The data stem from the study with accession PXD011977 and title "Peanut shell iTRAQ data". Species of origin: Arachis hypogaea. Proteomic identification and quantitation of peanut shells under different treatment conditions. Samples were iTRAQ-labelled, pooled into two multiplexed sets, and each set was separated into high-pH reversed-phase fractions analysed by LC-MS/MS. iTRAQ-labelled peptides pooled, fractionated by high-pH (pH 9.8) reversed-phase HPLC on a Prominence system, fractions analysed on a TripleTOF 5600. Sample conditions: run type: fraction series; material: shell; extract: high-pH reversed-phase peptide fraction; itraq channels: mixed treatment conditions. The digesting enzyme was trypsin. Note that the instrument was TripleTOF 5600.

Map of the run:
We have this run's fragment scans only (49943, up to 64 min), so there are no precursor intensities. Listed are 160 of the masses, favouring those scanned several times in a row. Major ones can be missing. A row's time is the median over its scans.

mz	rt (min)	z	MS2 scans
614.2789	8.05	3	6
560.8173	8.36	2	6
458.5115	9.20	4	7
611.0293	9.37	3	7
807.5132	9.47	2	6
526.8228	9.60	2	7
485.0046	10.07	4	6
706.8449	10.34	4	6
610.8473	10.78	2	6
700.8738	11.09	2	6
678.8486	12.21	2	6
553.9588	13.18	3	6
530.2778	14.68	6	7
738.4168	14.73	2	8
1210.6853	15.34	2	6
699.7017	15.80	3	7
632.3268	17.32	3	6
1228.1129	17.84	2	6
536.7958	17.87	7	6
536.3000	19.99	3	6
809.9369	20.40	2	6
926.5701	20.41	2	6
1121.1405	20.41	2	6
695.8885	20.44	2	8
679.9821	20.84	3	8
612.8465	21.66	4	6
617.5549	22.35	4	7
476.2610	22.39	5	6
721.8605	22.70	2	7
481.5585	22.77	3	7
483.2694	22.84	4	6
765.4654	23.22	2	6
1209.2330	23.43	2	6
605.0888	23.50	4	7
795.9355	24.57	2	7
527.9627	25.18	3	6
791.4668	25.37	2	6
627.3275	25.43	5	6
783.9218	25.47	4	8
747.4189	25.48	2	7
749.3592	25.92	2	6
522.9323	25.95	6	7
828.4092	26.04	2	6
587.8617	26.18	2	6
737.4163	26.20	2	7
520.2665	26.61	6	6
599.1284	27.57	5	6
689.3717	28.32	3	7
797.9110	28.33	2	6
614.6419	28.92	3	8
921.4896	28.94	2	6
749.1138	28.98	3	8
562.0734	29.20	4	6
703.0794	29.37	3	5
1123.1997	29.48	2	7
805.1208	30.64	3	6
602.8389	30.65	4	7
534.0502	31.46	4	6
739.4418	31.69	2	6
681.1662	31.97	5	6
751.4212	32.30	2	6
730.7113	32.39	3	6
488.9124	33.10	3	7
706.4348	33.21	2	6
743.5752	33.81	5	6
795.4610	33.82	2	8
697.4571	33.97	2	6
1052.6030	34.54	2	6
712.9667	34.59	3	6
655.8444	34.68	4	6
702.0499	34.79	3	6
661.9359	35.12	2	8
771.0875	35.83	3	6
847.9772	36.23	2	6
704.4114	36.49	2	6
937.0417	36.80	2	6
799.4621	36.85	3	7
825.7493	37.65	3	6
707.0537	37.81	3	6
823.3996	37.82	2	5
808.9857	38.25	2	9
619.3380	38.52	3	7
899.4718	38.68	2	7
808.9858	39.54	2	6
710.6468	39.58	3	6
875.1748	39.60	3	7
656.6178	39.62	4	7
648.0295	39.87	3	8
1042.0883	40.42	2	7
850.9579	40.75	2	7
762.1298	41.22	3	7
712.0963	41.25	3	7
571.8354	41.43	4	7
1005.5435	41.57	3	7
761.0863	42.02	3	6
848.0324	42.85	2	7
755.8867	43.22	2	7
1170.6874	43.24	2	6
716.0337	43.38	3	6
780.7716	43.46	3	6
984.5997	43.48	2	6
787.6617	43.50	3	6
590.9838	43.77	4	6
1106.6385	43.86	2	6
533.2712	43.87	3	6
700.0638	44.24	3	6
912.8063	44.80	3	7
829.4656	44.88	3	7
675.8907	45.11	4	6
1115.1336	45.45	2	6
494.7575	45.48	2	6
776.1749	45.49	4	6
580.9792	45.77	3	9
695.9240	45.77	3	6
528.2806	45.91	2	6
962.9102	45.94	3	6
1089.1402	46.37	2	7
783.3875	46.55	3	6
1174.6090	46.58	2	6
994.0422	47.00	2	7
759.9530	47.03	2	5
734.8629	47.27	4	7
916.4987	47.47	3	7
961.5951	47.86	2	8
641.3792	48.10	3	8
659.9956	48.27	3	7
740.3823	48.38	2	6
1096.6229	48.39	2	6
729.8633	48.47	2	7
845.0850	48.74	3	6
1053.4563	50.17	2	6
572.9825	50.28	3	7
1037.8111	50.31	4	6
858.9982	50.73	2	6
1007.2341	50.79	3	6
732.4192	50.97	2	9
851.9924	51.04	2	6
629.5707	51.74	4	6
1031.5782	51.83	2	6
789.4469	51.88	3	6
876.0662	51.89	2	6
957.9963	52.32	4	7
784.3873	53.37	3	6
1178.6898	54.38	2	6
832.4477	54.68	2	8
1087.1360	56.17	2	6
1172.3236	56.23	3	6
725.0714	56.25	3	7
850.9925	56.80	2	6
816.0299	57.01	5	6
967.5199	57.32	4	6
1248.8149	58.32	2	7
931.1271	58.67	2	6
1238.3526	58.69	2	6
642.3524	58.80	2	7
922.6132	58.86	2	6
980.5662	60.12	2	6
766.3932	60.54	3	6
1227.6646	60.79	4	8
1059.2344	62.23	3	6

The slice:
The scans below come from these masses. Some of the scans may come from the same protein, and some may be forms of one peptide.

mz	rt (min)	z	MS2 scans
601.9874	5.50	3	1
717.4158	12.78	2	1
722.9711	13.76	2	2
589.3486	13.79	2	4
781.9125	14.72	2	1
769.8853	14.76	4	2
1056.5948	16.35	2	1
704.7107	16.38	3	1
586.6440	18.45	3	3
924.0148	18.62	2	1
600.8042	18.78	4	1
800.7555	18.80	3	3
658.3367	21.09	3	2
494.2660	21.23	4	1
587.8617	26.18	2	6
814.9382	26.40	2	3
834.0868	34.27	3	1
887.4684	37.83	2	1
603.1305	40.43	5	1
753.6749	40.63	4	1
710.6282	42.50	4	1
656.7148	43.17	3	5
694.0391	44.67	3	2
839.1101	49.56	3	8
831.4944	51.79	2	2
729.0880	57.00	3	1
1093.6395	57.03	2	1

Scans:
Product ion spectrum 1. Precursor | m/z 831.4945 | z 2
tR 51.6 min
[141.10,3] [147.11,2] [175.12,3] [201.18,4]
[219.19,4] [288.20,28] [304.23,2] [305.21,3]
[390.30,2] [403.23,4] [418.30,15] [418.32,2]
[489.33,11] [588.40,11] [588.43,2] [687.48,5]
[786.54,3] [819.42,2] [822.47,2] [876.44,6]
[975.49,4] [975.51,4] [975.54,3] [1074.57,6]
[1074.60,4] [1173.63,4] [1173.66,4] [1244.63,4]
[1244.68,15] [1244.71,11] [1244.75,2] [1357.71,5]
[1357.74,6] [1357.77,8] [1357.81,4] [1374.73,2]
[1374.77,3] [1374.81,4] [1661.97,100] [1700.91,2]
Likeliest peptide: (itraq8)-IAVVVGTVTDDIR (confidence 0.99)
From: Large ribosomal subunit protein uL15/eL18 domain-containing protein (Ahy_B06g081003, A0A444YJV3)
Peak labels:
175.12	y1
288.20	y2
390.30	a1
403.23	y3
418.30	b1
489.33	b2
588.40	b3
687.48	b4
786.54	b5
819.42	y7
822.47	p-H2O^2
876.44	y8
975.51	y9
1074.57	y10
1173.63	y11
1244.68	y12
1374.77	b11
1661.97	p

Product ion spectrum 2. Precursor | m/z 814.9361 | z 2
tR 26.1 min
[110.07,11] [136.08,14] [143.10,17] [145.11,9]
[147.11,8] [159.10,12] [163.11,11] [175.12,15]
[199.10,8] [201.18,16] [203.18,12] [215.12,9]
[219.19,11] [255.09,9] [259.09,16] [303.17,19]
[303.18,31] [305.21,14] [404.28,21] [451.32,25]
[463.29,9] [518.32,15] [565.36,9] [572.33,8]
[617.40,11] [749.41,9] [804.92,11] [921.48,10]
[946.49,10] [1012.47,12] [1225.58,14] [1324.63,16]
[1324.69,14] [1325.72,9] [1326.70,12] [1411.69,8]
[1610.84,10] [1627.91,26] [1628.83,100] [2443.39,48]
Likeliest peptide: (itraq8)-VNVVGQFYN(deam)AGR (confidence 0.70)
From: Alpha/beta hydrolase fold-3 domain-containing protein (Ahy_B09g100189, A0A444XW04), if the peptide is right
Peak labels:
136.08	immonium Y
175.12	y1
215.12	y2-NH3
303.17	y3
305.21	cleaved tag
404.28	b1
518.32	b2
617.40	b3
1012.47	y9
1225.58	y11
1326.70	b9

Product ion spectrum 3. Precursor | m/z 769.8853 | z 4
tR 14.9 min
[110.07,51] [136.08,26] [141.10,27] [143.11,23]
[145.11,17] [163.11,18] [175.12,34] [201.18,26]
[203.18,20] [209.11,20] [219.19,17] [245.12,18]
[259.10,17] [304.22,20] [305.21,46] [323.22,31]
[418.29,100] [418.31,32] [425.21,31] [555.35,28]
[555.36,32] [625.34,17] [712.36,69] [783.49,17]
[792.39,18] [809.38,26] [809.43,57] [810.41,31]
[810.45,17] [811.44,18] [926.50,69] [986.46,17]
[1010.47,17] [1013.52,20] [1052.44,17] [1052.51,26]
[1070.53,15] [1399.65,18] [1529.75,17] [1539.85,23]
Likeliest peptide: (itraq8)-IHAGQDIEQNRETLDNEPSTVYSR (confidence 0.90)
From: Protein KAKU4 (Ahy_B08g089639, A0A444XYE4)
Peak labels:
110.07	immonium H
136.08	immonium Y
175.12	y1
245.12	y2-NH3
418.31	b1
425.21	y3
555.36	b2
625.34	y5
712.36	y6
792.39	y7-NH3
809.43	y7
926.50	b6
1010.47	y17-H2O^2
1052.51	y9

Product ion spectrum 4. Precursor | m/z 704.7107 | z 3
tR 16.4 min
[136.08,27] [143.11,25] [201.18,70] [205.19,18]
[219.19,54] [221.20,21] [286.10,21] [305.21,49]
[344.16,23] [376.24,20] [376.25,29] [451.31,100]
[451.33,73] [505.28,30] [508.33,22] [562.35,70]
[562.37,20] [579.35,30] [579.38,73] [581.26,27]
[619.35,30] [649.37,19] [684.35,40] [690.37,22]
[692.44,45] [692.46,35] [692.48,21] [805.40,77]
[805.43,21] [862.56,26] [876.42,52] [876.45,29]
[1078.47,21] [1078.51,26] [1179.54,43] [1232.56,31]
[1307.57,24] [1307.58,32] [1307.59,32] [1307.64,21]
Likeliest peptide: (itraq8)-AENADASDTAGLLQK(itraq8) (confidence 0.99)
From: RanBD1 domain-containing protein (Ahy_A05g021797, A0A445CYJ3)
Peak labels:
376.25	b1
451.31	y1
505.28	b2
562.35	y2-NH3
579.38	y2
619.35	b3
690.37	b4
692.46	y3
805.40	b5
862.56	y5
876.45	b6
1078.51	b8
1179.54	b9
1232.56	b10-H2O
1307.59	b11

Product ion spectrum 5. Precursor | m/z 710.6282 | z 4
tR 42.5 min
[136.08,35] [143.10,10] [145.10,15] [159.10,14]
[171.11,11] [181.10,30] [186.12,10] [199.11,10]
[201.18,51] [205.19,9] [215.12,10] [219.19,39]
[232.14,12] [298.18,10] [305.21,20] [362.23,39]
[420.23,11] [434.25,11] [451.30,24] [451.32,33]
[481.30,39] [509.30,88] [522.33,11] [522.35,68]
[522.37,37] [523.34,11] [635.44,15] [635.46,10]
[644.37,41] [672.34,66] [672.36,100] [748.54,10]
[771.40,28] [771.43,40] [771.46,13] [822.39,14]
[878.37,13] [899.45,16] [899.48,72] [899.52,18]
Likeliest peptide: (itraq8)-GFYVQPTVFSNVEDGM(ox)LIAK(itraq8) (confidence 0.90)
From: aldehyde dehydrogenase (NAD(+)) (Ahy_B03g062736, A0A444ZVP7)
Peak labels:
136.08	immonium Y
171.11	int PT-CO
199.11	int PT
298.18	int PTV
305.21	cleaved tag
362.23	b1
451.32	y1
481.30	a2
509.30	b2
522.35	y2
635.44	y3
644.37	a3
672.36	b3
748.54	y4
771.43	b4
899.48	b5

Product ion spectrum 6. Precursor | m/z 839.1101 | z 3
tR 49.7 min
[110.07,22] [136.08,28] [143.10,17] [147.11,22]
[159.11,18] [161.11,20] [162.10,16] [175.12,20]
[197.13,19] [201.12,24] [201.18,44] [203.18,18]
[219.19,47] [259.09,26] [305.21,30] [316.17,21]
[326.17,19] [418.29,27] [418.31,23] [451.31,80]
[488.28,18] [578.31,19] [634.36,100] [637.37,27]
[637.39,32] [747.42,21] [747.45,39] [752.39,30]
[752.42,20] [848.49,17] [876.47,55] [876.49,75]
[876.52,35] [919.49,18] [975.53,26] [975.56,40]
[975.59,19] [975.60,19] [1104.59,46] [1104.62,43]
Likeliest peptide: (itraq8)-LTDIEVELTEMNAN(deam)GEK(itraq8) (confidence 0.50); (itraq8)-LTDIEVELTEMNANGEK(itraq8) with an M+1 precursor (confidence 0.30); (itraq8)-LTDIEVELTEMN(deam)ANGEK(itraq8) (confidence 0.10)
From: V-type proton ATPase subunit a (Ahy_B03g068060, A0A445A8H3)
Peak labels for the first candidate:
305.21	cleaved tag
418.29	b1
451.31	y1
634.36	b3
637.37	y3
747.45	b4
752.42	y4
848.49	a5
876.49	b5
919.49	y6-H2O
975.56	b6
1104.62	b7

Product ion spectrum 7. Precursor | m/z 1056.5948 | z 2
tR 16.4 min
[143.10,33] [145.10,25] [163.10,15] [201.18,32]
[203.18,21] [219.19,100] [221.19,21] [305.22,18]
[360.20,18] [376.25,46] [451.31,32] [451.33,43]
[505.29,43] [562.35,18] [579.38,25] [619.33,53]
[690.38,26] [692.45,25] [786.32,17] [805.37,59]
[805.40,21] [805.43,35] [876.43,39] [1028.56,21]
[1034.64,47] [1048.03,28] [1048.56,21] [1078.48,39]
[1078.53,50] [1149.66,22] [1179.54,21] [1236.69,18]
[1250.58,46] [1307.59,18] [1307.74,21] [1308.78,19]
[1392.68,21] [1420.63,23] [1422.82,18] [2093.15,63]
The same neutral mass as scan 4, in a different charge state and at about the same time. The peaks in common include that scan's b5, b6, b8, b9, b11, y1, y2 and y3.
Likeliest peptide: (itraq8)-AENADASDTAGLLQK(itraq8) (confidence 0.99)
From: RanBD1 domain-containing protein (Ahy_A05g021797, A0A445CYJ3)
Peak labels:
376.25	b1
451.31	y1
505.29	b2
562.35	y2-NH3
579.38	y2
619.33	b3
690.38	b4
692.45	y3
805.40	b5
876.43	b6
1034.64	y7
1078.48	b8
1149.66	y8
1179.54	b9
1236.69	y9
1250.58	b10
1307.59	b11
1307.74	y10

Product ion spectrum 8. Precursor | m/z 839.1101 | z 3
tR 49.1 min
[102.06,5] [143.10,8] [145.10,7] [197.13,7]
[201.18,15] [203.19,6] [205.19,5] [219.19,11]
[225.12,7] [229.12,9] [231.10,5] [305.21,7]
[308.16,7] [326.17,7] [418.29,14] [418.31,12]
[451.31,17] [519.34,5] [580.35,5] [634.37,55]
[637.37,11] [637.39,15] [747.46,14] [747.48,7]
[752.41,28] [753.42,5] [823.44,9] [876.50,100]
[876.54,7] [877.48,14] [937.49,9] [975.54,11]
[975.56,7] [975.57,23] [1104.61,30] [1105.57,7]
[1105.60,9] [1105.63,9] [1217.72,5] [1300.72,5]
Likeliest peptide: (itraq8)-LTDIEVELTEMNAN(deam)GEK(itraq8) (confidence 0.99)
From: V-type proton ATPase subunit a (Ahy_B03g068060, A0A445A8H3)
Peak labels:
229.12	int DI
231.10	int TE
418.29	b1
451.31	y1
519.34	b2
580.35	y2
634.37	b3
637.39	y3
747.46	b4
752.41	y4
823.44	y5
876.50	b5
937.49	y6
975.57	b6
1104.61	b7
1300.72	b9-H2O

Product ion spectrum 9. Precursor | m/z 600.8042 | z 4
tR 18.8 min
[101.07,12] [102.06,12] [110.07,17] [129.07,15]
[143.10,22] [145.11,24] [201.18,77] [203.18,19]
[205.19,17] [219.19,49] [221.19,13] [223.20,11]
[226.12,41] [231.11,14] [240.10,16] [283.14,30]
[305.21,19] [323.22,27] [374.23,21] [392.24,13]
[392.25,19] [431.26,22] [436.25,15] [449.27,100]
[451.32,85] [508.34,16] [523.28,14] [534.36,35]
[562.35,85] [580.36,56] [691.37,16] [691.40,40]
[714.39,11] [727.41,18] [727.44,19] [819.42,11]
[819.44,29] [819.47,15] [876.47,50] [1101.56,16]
Likeliest peptide: (itraq8)-SGIEQGPQIDSEQFEK(itraq8) (confidence 0.99)
From: aldehyde dehydrogenase (NAD(+)) (Ahy_B03g062736, A0A444ZVP7)
Peak labels:
101.07	immonium Q
102.06	immonium E
226.12	int PQ
283.14	int QGP
392.25	b1
431.26	b2-H2O
449.27	b2
451.32	y1
534.36	a3
562.35	b3
580.36	y2
691.40	b4
727.44	y3
819.44	b5
876.47	b6

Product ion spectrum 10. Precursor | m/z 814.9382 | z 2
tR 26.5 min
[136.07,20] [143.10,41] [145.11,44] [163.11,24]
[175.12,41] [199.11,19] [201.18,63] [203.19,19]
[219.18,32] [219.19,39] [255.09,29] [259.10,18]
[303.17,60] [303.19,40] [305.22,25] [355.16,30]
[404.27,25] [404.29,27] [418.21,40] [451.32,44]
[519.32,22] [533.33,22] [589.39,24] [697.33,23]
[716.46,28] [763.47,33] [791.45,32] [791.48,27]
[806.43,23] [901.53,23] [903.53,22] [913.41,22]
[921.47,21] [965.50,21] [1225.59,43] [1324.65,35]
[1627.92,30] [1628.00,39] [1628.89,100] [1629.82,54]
Likeliest peptide: (itraq8)-VNVVGQFYN(deam)AGR (confidence 0.98)
From: Alpha/beta hydrolase fold-3 domain-containing protein (Ahy_B09g100189, A0A444XW04)
Peak labels:
136.07	immonium Y
175.12	y1
303.17	y3
418.21	y4
589.39	a3
716.46	b4
806.43	p-NH3^2
901.53	b6
913.41	y8
1225.59	y11

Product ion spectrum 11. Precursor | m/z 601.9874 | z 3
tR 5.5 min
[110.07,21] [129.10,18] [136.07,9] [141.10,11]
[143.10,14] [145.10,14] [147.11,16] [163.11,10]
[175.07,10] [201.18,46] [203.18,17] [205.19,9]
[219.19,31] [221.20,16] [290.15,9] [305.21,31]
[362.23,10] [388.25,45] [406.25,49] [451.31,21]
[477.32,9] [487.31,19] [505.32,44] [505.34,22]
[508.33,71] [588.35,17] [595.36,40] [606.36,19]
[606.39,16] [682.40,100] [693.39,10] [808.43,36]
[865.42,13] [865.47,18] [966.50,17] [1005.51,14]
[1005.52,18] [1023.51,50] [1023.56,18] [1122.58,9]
Likeliest peptide: (itraq8)-TVTSDGTGVSSGK(itraq8) (confidence 0.99)
From: DUF5110 domain-containing protein (Ahy_Scaffold1g107315, A0A444WVB5)
Peak labels:
175.07	int SS
305.21	cleaved tag
406.25	b1
451.31	y1
477.32	a2
487.31	b2-H2O
505.32	b2
508.33	y2
588.35	b3-H2O
595.36	y3
606.36	b3
682.40	y4
693.39	b4
808.43	b5
865.47	b6
966.50	b7
1005.52	b8-H2O
1023.51	b8
1122.58	b9

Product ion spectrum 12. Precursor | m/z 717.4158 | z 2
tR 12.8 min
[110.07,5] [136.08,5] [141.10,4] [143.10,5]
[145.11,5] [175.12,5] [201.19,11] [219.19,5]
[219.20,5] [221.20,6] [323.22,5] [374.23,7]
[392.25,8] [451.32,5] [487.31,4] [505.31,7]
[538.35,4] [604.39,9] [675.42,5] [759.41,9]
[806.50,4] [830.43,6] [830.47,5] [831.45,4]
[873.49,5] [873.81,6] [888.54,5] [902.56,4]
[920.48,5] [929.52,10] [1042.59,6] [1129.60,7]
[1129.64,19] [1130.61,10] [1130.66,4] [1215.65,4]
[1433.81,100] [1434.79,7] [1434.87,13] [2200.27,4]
Likeliest peptide: (itraq8)-SLVAGGVAGGVSR (confidence 0.99)
From: Mitochondrial adenine nucleotide transporter (Ahy_B06g081417, A0A444YKZ2)
Peak labels:
175.12	y1
392.25	b1
487.31	b2-H2O
604.39	b3
675.42	b4
759.41	y9
830.43	y10
888.54	b7
929.52	y11
1042.59	y12

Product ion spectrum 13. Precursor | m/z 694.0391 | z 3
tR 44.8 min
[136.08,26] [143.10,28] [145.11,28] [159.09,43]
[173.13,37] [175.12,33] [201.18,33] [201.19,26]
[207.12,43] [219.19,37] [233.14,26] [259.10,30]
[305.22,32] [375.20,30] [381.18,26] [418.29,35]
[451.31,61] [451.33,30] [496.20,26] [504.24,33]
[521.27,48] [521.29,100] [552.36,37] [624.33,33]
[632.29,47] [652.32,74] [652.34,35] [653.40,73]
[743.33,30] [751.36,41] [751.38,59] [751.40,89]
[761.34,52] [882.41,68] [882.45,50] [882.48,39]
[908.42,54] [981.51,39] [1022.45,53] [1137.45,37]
Likeliest peptide: (itraq8)-TN(deam)MVMVFGEITTK(itraq8) (confidence 0.98)
From: S-adenosylmethionine synthase (Ahy_B06g080772, A0A444YIX8)
Peak labels:
521.29	b2
552.36	y2
624.33	a3
652.32	b3
653.40	y3
751.40	b4
882.45	b5
981.51	b6

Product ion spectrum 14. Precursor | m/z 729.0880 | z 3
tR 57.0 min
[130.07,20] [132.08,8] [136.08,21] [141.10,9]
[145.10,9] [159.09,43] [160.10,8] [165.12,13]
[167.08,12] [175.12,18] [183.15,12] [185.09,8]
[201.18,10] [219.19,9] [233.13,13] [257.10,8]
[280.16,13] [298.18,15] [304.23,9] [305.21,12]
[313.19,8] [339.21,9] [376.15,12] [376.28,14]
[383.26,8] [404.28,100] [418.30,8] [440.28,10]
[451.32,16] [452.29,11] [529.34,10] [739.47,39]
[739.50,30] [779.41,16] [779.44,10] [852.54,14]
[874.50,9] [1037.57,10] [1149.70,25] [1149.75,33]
Likeliest peptide: (itraq8)-VPYDWAPSILPIQILR (confidence 0.90)
From: Neutral ceramidase (Ahy_A07g031091, A0A445C2T4)
Peak labels:
136.08	immonium Y
159.09	immonium W
167.08	int PS-H2O
175.12	y1
185.09	int PS
376.28	a1
404.28	b1
529.34	y4
739.47	y6
779.41	b4

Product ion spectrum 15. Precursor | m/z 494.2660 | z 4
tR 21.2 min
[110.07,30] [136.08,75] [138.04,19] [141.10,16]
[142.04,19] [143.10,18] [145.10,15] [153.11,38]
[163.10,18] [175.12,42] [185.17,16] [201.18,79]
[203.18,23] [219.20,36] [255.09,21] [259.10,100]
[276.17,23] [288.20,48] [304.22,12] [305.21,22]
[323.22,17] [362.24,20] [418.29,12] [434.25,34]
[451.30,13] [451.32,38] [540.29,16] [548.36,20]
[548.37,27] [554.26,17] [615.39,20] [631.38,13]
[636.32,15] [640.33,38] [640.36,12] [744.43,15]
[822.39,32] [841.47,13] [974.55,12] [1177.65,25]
Likeliest peptide: (itraq8)-MRPVFAGNLEYDTR with an M+1 precursor (confidence 0.40)
From: RRM domain-containing protein (Ahy_A02g009714, A0A445EHU4), if the peptide is right
Peak labels:
136.08	immonium Y
175.12	y1
276.17	y2
554.26	y4
1177.65	b8

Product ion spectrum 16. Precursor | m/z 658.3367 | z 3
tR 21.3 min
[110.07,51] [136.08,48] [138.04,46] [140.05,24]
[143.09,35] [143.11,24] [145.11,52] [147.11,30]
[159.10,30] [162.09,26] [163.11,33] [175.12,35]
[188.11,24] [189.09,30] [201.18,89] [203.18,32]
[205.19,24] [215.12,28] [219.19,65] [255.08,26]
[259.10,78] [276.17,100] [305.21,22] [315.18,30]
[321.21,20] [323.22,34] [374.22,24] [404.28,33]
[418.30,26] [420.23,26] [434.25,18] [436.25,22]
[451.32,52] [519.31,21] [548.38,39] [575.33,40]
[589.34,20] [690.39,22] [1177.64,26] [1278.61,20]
Likeliest peptide: (itraq8)-MRPVFAGNLEYDTR (confidence 0.90)
From: RRM domain-containing protein (Ahy_A02g009714, A0A445EHU4)
Peak labels:
136.08	immonium Y
175.12	y1
276.17	y2
305.21	cleaved tag
436.25	b1
575.33	b2-NH3
1177.64	b8

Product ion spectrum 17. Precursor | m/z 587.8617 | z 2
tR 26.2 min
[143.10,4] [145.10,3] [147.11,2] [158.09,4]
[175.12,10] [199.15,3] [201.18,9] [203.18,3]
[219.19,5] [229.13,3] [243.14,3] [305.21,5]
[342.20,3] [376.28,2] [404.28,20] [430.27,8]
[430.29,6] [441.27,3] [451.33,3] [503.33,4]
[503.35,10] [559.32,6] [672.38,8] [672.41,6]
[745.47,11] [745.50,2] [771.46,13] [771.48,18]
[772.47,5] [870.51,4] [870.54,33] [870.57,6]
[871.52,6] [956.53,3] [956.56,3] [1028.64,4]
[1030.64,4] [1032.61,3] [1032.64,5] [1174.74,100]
Likeliest peptide: (itraq8)-VVLELAAR (confidence 0.99)
From: aldehyde dehydrogenase (NAD(+)) (Ahy_B03g062736, A0A444ZVP7)
Peak labels:
158.09	y1-NH3
175.12	y1
229.13	y2-NH3
305.21	cleaved tag
376.28	a1
404.28	b1
430.27	y4
503.35	b2
559.32	y5
672.41	y6
745.47	b4
771.48	y7
1174.74	p

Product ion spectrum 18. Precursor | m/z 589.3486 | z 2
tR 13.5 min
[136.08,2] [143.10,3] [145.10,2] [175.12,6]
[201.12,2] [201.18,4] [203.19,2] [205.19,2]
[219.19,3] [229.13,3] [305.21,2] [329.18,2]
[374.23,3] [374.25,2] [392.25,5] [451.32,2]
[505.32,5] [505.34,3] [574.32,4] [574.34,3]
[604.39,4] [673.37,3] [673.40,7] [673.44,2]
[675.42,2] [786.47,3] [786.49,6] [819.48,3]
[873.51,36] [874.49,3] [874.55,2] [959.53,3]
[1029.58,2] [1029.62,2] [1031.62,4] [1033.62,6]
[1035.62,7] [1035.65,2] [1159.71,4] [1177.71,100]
Likeliest peptide: (itraq8)-SIVASGLAR (confidence 0.80); (itraq8)-SIVASGIAR (confidence 0.20)
Mass alone cannot separate the I and L versions.
From: S-adenosylmethionine synthase (Ahy_B06g080772, A0A444YIX8)
Peak labels for the first candidate:
175.12	y1
229.13	y2-NH3
305.21	cleaved tag
392.25	b1
505.32	b2
574.34	y6
604.39	b3
673.40	y7
786.49	y8
819.48	b6

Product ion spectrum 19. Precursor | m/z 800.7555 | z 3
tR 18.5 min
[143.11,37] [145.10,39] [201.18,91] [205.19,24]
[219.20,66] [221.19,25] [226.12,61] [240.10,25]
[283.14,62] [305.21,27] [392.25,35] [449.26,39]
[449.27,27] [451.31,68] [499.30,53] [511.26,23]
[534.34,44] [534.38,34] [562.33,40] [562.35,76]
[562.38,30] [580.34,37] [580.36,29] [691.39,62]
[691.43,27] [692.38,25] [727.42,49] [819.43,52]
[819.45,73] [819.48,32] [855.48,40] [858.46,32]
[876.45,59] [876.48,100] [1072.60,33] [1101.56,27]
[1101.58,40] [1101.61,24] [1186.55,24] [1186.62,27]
The same neutral mass as scan 9, in a different charge state and at about the same time. The peaks in common include that scan's b2, b3, b4, b5, b6, y1, y2 and y3.
Likeliest peptide: (itraq8)-SGIEQGPQIDSEQFEK(itraq8) (confidence 0.99)
From: aldehyde dehydrogenase (NAD(+)) (Ahy_B03g062736, A0A444ZVP7)
Peak labels:
283.14	int QGP
392.25	b1
449.27	b2
451.31	y1
562.35	b3
580.36	y2
691.39	b4
727.42	y3
819.45	b5
855.48	y4
858.46	b6-H2O
876.48	b6
1101.58	b8

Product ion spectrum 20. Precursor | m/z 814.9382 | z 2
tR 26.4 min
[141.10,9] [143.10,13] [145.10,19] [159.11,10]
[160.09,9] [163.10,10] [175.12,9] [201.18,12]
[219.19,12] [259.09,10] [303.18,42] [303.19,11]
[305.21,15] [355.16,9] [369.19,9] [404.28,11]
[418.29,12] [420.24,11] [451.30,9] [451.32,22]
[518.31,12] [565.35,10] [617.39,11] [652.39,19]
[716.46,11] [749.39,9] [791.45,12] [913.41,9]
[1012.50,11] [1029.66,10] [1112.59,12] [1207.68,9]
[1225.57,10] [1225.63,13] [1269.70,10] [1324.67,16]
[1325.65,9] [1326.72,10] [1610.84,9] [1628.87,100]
The same precursor as scan 10 and at about the same time. Shared peaks include that scan's b4, y1, y3, y8 and y11.
Likeliest peptide: (itraq8)-VNVVGQFYN(deam)AGR (confidence 0.55)
From: Alpha/beta hydrolase fold-3 domain-containing protein (Ahy_B09g100189, A0A444XW04), if the peptide is right
Peak labels:
175.12	y1
303.18	y3
305.21	cleaved tag
404.28	b1
617.39	b3
716.46	b4
913.41	y8
1012.50	y9
1225.57	y11
1326.72	b9
1628.87	p

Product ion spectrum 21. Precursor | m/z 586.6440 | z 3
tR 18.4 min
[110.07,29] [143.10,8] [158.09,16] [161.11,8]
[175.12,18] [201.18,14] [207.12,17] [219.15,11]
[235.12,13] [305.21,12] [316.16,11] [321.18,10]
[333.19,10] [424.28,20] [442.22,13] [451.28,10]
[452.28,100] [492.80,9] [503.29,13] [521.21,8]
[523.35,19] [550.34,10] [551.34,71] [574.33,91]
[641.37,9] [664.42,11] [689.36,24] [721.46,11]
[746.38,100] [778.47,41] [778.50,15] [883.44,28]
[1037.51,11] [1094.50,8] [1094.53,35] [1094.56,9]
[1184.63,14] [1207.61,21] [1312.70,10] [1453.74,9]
Likeliest peptide: (itraq8)-FVIGGPHGDAGLTGR (confidence 0.99)
From: S-adenosylmethionine synthase (Ahy_B06g080772, A0A444YIX8)
Peak labels:
110.07	immonium H
158.09	y1-NH3
175.12	y1
207.12	int PH-CO
235.12	int PH
305.21	cleaved tag
316.16	y3-NH3
333.19	y3
424.28	a1
442.22	y9^2
452.28	b1
503.29	y5
523.35	a2
551.34	b2
574.33	y6
664.42	b3
689.36	y7
721.46	b4
746.38	y8
778.47	b5
883.44	y9
1037.51	y11
1094.53	y12
1184.63	b9
1207.61	y13
1312.70	b11

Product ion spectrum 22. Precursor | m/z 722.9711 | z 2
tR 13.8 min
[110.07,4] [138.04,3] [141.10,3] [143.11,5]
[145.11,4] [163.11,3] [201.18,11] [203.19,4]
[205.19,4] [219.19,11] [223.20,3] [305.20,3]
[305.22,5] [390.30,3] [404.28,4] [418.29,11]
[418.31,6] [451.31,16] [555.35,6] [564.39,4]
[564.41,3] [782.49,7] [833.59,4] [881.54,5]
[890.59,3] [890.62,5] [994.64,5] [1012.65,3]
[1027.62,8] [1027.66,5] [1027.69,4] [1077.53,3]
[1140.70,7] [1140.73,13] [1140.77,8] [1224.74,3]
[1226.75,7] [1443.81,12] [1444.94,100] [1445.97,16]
Likeliest peptide: (itraq8)-LHGGLVIK(itraq8) (confidence 0.99)
From: Aspartyl aminopeptidase (Ahy_B01g054211, A0A445ATI1)
Peak labels:
110.07	immonium H
390.30	a1
418.29	b1
451.31	y1
555.35	b2
564.41	y2
782.49	b5
833.59	y5
881.54	b6
890.59	y6
994.64	b7
1027.66	y7
1444.94	p

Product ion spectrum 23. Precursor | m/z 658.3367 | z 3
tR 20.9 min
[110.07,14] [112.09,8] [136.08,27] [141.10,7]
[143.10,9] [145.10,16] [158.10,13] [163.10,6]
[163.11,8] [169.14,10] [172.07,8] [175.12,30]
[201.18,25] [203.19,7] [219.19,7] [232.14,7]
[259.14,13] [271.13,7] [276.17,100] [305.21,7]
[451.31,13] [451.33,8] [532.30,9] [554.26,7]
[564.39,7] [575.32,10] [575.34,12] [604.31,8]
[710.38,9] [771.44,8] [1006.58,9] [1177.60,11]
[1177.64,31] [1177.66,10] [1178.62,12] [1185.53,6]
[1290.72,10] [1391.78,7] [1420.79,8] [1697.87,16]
The same precursor as scan 16 and at about the same time. Shared peaks include that scan's b8, y1 and y2.
Likeliest peptide: (itraq8)-MRPVFAGNLEYDTR (confidence 0.99)
From: RRM domain-containing protein (Ahy_A02g009714, A0A445EHU4)
Peak labels:
112.09	immonium R-NH3
136.08	immonium Y
172.07	int GN
175.12	y1
259.14	y2-NH3
276.17	y2
532.30	b7^2
554.26	y4
575.32	b2-NH3
771.44	b4-NH3
1006.58	b6
1177.64	b8
1290.72	b9
1697.87	b12

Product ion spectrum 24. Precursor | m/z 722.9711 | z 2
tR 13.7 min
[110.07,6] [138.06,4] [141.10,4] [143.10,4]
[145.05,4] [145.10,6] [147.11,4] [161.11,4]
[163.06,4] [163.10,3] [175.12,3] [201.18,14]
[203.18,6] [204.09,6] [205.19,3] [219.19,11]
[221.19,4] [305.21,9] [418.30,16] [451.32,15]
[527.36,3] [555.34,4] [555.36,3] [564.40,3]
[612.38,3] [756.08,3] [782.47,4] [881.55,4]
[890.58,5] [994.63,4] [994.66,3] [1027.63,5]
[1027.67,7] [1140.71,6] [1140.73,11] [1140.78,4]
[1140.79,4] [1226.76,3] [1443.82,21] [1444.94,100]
Same precursor as scan 22 and at about the same time. Recurring here: scan 22's b1, b2, b6, b7, y1, y2, y6 and y7.
Likeliest peptide: (itraq8)-LHGGLVIK(itraq8) (confidence 0.99)
From: Aspartyl aminopeptidase (Ahy_B01g054211, A0A445ATI1)
Peak labels:
110.07	immonium H
418.30	b1
451.32	y1
527.36	a2
555.36	b2
564.40	y2
612.38	b3
782.47	b5
881.55	b6
890.58	y6
994.63	b7
1027.67	y7
1444.94	p

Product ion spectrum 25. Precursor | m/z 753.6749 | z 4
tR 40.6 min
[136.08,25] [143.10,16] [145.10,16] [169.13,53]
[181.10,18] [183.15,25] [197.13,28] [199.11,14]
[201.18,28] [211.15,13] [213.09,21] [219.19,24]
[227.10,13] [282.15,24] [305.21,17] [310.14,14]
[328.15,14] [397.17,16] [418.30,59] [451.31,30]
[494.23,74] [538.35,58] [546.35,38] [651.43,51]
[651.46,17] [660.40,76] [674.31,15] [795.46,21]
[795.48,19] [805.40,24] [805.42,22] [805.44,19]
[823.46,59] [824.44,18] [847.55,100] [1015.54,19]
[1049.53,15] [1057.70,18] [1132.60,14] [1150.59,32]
Likeliest peptide: (itraq8)-LQNYPETPPSPDPTLPIPVLSK(itraq8) (confidence 0.90)
From: Alpha/beta hydrolase fold-3 domain-containing protein (Ahy_B09g100189, A0A444XW04)
Peak labels:
136.08	immonium Y
197.13	int PV
213.09	int PD
227.10	int PE
305.21	cleaved tag
328.15	int PET
418.30	b1
451.31	y1
538.35	y2
546.35	b2
651.43	y3
660.40	b3
795.46	a4
805.44	b4-H2O
823.46	b4
847.55	y5
1049.53	b6
1057.70	y7
1132.60	b7-H2O
1150.59	b7

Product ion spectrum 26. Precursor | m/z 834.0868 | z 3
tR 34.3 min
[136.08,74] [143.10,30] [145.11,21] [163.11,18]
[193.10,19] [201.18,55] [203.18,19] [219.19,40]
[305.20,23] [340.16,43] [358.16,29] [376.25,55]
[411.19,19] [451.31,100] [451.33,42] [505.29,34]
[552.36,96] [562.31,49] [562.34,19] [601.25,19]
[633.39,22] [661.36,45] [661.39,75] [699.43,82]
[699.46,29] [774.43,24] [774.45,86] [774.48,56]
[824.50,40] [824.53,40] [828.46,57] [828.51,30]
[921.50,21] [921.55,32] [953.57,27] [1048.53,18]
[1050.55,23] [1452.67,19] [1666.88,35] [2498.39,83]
Likeliest peptide: (itraq8)-AEGVLFEDDGDGYEFTK(itraq8) (confidence 0.99)
From: DUF5110 domain-containing protein (Ahy_Scaffold1g107315, A0A444WVB5)
Peak labels:
136.08	immonium Y
376.25	b1
451.33	y1
505.29	b2
552.36	y2
562.31	b3
633.39	a4
661.39	b4
699.43	y3
774.48	b5
828.46	y4
921.55	b6
1452.67	b11

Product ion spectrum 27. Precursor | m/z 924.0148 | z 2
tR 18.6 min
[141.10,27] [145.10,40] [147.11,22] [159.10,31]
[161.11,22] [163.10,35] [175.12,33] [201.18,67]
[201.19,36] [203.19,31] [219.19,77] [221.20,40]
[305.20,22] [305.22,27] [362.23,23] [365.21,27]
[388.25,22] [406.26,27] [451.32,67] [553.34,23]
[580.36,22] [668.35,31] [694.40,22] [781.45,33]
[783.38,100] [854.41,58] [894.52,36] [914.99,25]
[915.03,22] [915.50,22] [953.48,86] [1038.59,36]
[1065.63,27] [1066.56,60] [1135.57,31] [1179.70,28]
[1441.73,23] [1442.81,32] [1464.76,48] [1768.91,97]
Likeliest peptide: (itraq8)-TFDDAVLSNEK(itraq8) (confidence 0.99)
From: protein disulfide-isomerase (Ahy_A07g037335, A0A444Y916)
Peak labels:
406.26	b1
451.32	y1
553.34	b2
580.36	y2
668.35	b3
694.40	y3
781.45	y4
783.38	b4
854.41	b5
894.52	y5
914.99	p-H2O^2
915.50	p-NH3^2
953.48	b6
1066.56	b7
1135.57	b8-H2O
1441.73	y10

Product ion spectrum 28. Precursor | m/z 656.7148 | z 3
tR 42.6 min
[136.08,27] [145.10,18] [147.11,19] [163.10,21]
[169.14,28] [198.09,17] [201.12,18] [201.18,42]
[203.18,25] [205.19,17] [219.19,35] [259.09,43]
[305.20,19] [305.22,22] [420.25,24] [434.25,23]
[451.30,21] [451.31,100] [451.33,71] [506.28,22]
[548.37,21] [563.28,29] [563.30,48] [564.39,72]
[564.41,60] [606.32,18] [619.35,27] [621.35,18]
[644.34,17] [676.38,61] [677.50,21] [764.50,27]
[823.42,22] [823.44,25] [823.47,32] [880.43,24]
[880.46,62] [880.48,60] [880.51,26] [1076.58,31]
Likeliest peptide: (itraq8)-EEIFGPVQSILK(itraq8) (confidence 0.99)
From: aldehyde dehydrogenase (NAD(+)) (Ahy_B03g062736, A0A444ZVP7)
Peak labels:
434.25	b1
451.31	y1
563.30	b2
564.39	y2
676.38	b3
677.50	y3
764.50	y4
823.44	b4
880.48	b5
1076.58	b7

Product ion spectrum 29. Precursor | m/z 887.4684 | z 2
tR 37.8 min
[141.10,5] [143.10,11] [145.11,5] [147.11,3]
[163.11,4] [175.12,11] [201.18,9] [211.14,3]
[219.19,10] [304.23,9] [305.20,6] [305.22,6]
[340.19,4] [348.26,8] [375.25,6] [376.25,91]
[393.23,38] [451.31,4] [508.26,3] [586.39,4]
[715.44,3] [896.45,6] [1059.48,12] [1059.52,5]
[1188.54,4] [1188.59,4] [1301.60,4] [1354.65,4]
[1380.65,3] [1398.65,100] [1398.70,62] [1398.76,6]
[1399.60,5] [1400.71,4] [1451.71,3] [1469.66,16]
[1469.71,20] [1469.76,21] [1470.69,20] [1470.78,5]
Likeliest peptide: (itraq8)-APLEYTGMVDAFR (confidence 0.99)
From: Mitochondrial adenine nucleotide transporter (Ahy_B06g081417, A0A444YKZ2)
Peak labels:
175.12	y1
211.14	int PL
340.19	int PLE
348.26	a1
376.25	b1
393.23	y3
508.26	y4
586.39	b3
715.44	b4
896.45	y8
1059.48	y9
1188.54	y10
1301.60	y11
1380.65	y12-H2O
1398.65	y12

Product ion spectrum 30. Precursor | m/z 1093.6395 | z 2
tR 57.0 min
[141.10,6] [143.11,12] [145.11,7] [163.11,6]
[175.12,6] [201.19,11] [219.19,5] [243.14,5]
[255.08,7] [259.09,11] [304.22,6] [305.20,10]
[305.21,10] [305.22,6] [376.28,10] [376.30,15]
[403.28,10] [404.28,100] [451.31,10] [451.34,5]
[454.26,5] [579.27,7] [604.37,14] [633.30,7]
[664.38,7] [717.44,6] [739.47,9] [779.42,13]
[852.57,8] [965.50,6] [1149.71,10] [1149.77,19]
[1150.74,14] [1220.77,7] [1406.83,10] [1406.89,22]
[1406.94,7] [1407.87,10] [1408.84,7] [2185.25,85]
Likeliest peptide: (itraq8)-VPYDWAPSILPIQILR with an M+1 precursor (confidence 0.90)
From: Neutral ceramidase (Ahy_A07g031091, A0A445C2T4)
Peak labels:
175.12	y1
305.21	cleaved tag
376.28	a1
404.28	b1
664.38	b3
739.47	y6
779.42	b4
852.57	y7
965.50	b5
1149.71	y10
1220.77	y11
1406.83	y12
2185.25	p

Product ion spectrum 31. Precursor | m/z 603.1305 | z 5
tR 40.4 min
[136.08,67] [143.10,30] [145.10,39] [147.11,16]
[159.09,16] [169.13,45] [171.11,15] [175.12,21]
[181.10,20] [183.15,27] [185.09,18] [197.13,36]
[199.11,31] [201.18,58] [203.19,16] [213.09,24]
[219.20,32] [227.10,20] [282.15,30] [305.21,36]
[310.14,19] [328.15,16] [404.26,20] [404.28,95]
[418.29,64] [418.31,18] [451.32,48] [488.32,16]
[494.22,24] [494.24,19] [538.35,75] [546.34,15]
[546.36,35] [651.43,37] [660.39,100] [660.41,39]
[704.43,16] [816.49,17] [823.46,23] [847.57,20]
Same neutral mass as scan 25, in a different charge state and at about the same time. Recurring here: that scan's b1, b2, b3, b4, y1, y2, y3 and y5.
Likeliest peptide: (itraq8)-LQNYPETPPSPDPTLPIPVLSK(itraq8) (confidence 0.90)
From: Alpha/beta hydrolase fold-3 domain-containing protein (Ahy_B09g100189, A0A444XW04)
Peak labels:
136.08	immonium Y
305.21	cleaved tag
328.15	int PET
418.29	b1
451.32	y1
538.35	y2
546.36	b2
651.43	y3
660.39	b3
823.46	b4
847.57	y5

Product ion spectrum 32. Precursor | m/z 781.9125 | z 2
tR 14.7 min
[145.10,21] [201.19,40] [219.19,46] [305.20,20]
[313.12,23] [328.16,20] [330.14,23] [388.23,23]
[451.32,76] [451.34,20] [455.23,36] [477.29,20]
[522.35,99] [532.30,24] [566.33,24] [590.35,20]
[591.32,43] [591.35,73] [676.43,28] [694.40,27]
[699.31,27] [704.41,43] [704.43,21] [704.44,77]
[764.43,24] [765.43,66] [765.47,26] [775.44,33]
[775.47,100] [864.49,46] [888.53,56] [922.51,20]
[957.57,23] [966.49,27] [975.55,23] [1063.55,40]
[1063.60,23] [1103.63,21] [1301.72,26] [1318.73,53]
Likeliest peptide: (ac)-AMPSGNVVAQDK(itraq8) (confidence 0.90)
From: Alpha-ketoglutarate-dependent dioxygenase AlkB-like domain-containing protein (Ahy_B03g061942, A0A444ZST5)
Peak labels:
451.32	y1
694.40	y3
699.31	b7
765.43	y4
864.49	y5
1301.72	y10-NH3
1318.73	y10

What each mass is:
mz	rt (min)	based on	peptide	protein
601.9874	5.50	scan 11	(itraq8)-TVTSDGTGVSSGK(itraq8)	DUF5110 domain-containing protein (A0A444WVB5)
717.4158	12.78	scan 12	(itraq8)-SLVAGGVAGGVSR	Mitochondrial adenine nucleotide transporter (A0A444YKZ2)
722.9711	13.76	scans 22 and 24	(itraq8)-LHGGLVIK(itraq8)	Aspartyl aminopeptidase (A0A445ATI1)
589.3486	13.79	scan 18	(itraq8)-SIVASGLAR (I or L uncertain)	S-adenosylmethionine synthase (A0A444YIX8)
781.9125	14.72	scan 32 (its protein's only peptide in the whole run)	(ac)-AMPSGNVVAQDK(itraq8)	Alpha-ketoglutarate-dependent dioxygenase AlkB-like domain-containing protein (A0A444ZST5) (rests on one peptide)
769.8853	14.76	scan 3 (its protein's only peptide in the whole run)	(itraq8)-IHAGQDIEQNRETLDNEPSTVYSR	Protein KAKU4 (A0A444XYE4) (rests on one peptide)
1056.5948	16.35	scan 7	(itraq8)-AENADASDTAGLLQK(itraq8)	RanBD1 domain-containing protein (A0A445CYJ3)
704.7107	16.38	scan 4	(itraq8)-AENADASDTAGLLQK(itraq8)	RanBD1 domain-containing protein (A0A445CYJ3)
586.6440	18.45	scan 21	(itraq8)-FVIGGPHGDAGLTGR	S-adenosylmethionine synthase (A0A444YIX8)
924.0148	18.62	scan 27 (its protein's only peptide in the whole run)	(itraq8)-TFDDAVLSNEK(itraq8)	protein disulfide-isomerase (A0A444Y916) (rests on one peptide)
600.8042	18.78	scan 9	(itraq8)-SGIEQGPQIDSEQFEK(itraq8)	aldehyde dehydrogenase (NAD(+)) (A0A444ZVP7)
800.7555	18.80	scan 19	(itraq8)-SGIEQGPQIDSEQFEK(itraq8)	aldehyde dehydrogenase (NAD(+)) (A0A444ZVP7)
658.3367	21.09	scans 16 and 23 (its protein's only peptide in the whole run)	(itraq8)-MRPVFAGNLEYDTR	RRM domain-containing protein (A0A445EHU4) (rests on one peptide)
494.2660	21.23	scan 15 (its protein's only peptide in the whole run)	(itraq8)-MRPVFAGNLEYDTR with an M+1 precursor (only a guess)	RRM domain-containing protein (A0A445EHU4), if the peptide is right (rests on one peptide)
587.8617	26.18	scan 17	(itraq8)-VVLELAAR	aldehyde dehydrogenase (NAD(+)) (A0A444ZVP7)
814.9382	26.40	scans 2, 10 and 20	(itraq8)-VNVVGQFYN(deam)AGR	Alpha/beta hydrolase fold-3 domain-containing protein (A0A444XW04)
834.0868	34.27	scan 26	(itraq8)-AEGVLFEDDGDGYEFTK(itraq8)	DUF5110 domain-containing protein (A0A444WVB5)
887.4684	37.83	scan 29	(itraq8)-APLEYTGMVDAFR	Mitochondrial adenine nucleotide transporter (A0A444YKZ2)
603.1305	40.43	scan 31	(itraq8)-LQNYPETPPSPDPTLPIPVLSK(itraq8)	Alpha/beta hydrolase fold-3 domain-containing protein (A0A444XW04)
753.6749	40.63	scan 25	(itraq8)-LQNYPETPPSPDPTLPIPVLSK(itraq8)	Alpha/beta hydrolase fold-3 domain-containing protein (A0A444XW04)
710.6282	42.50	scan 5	(itraq8)-GFYVQPTVFSNVEDGM(ox)LIAK(itraq8)	aldehyde dehydrogenase (NAD(+)) (A0A444ZVP7)
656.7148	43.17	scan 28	(itraq8)-EEIFGPVQSILK(itraq8)	aldehyde dehydrogenase (NAD(+)) (A0A444ZVP7)
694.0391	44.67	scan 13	(itraq8)-TN(deam)MVMVFGEITTK(itraq8)	S-adenosylmethionine synthase (A0A444YIX8)
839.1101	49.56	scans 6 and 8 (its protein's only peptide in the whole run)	(itraq8)-LTDIEVELTEMNAN(deam)GEK(itraq8)	V-type proton ATPase subunit a (A0A445A8H3) (rests on one peptide)
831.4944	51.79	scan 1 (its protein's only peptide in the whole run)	(itraq8)-IAVVVGTVTDDIR	Large ribosomal subunit protein uL15/eL18 domain-containing protein (A0A444YJV3) (rests on one peptide)
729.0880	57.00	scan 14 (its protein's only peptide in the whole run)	(itraq8)-VPYDWAPSILPIQILR	Neutral ceramidase (A0A445C2T4) (rests on one peptide)
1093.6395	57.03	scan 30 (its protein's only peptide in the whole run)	(itraq8)-VPYDWAPSILPIQILR with an M+1 precursor	Neutral ceramidase (A0A445C2T4) (rests on one peptide)

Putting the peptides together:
- Scans 5, 9, 17, 19 and 28: 4 peptides of aldehyde dehydrogenase (NAD(+)) (Ahy_B03g062736, A0A444ZVP7). These scans cover residues 315-322, 400-415 and 441-472 of its 564 residues.
- Scans 10, 25 and 31: 2 peptides of Alpha/beta hydrolase fold-3 domain-containing protein (Ahy_B09g100189, A0A444XW04). These scans cover residues 66-87 and 326-337 of its 359 residues. Scans 2 and 20 may belong here too.
- Scans 11 and 26: 2 peptides of DUF5110 domain-containing protein (Ahy_Scaffold1g107315, A0A444WVB5). These scans cover residues 75-87 and 683-699 of its 1038 residues.
- Scans 12 and 29: 2 peptides of Mitochondrial adenine nucleotide transporter (Ahy_B06g081417, A0A444YKZ2). These scans cover residues 35-47 and 320-332 of its 380 residues.
- Scans 13, 18 and 21: 3 peptides of S-adenosylmethionine synthase (Ahy_B06g080772, A0A444YIX8). These scans cover residues 50-62, 240-254 and 294-302 of its 394 residues.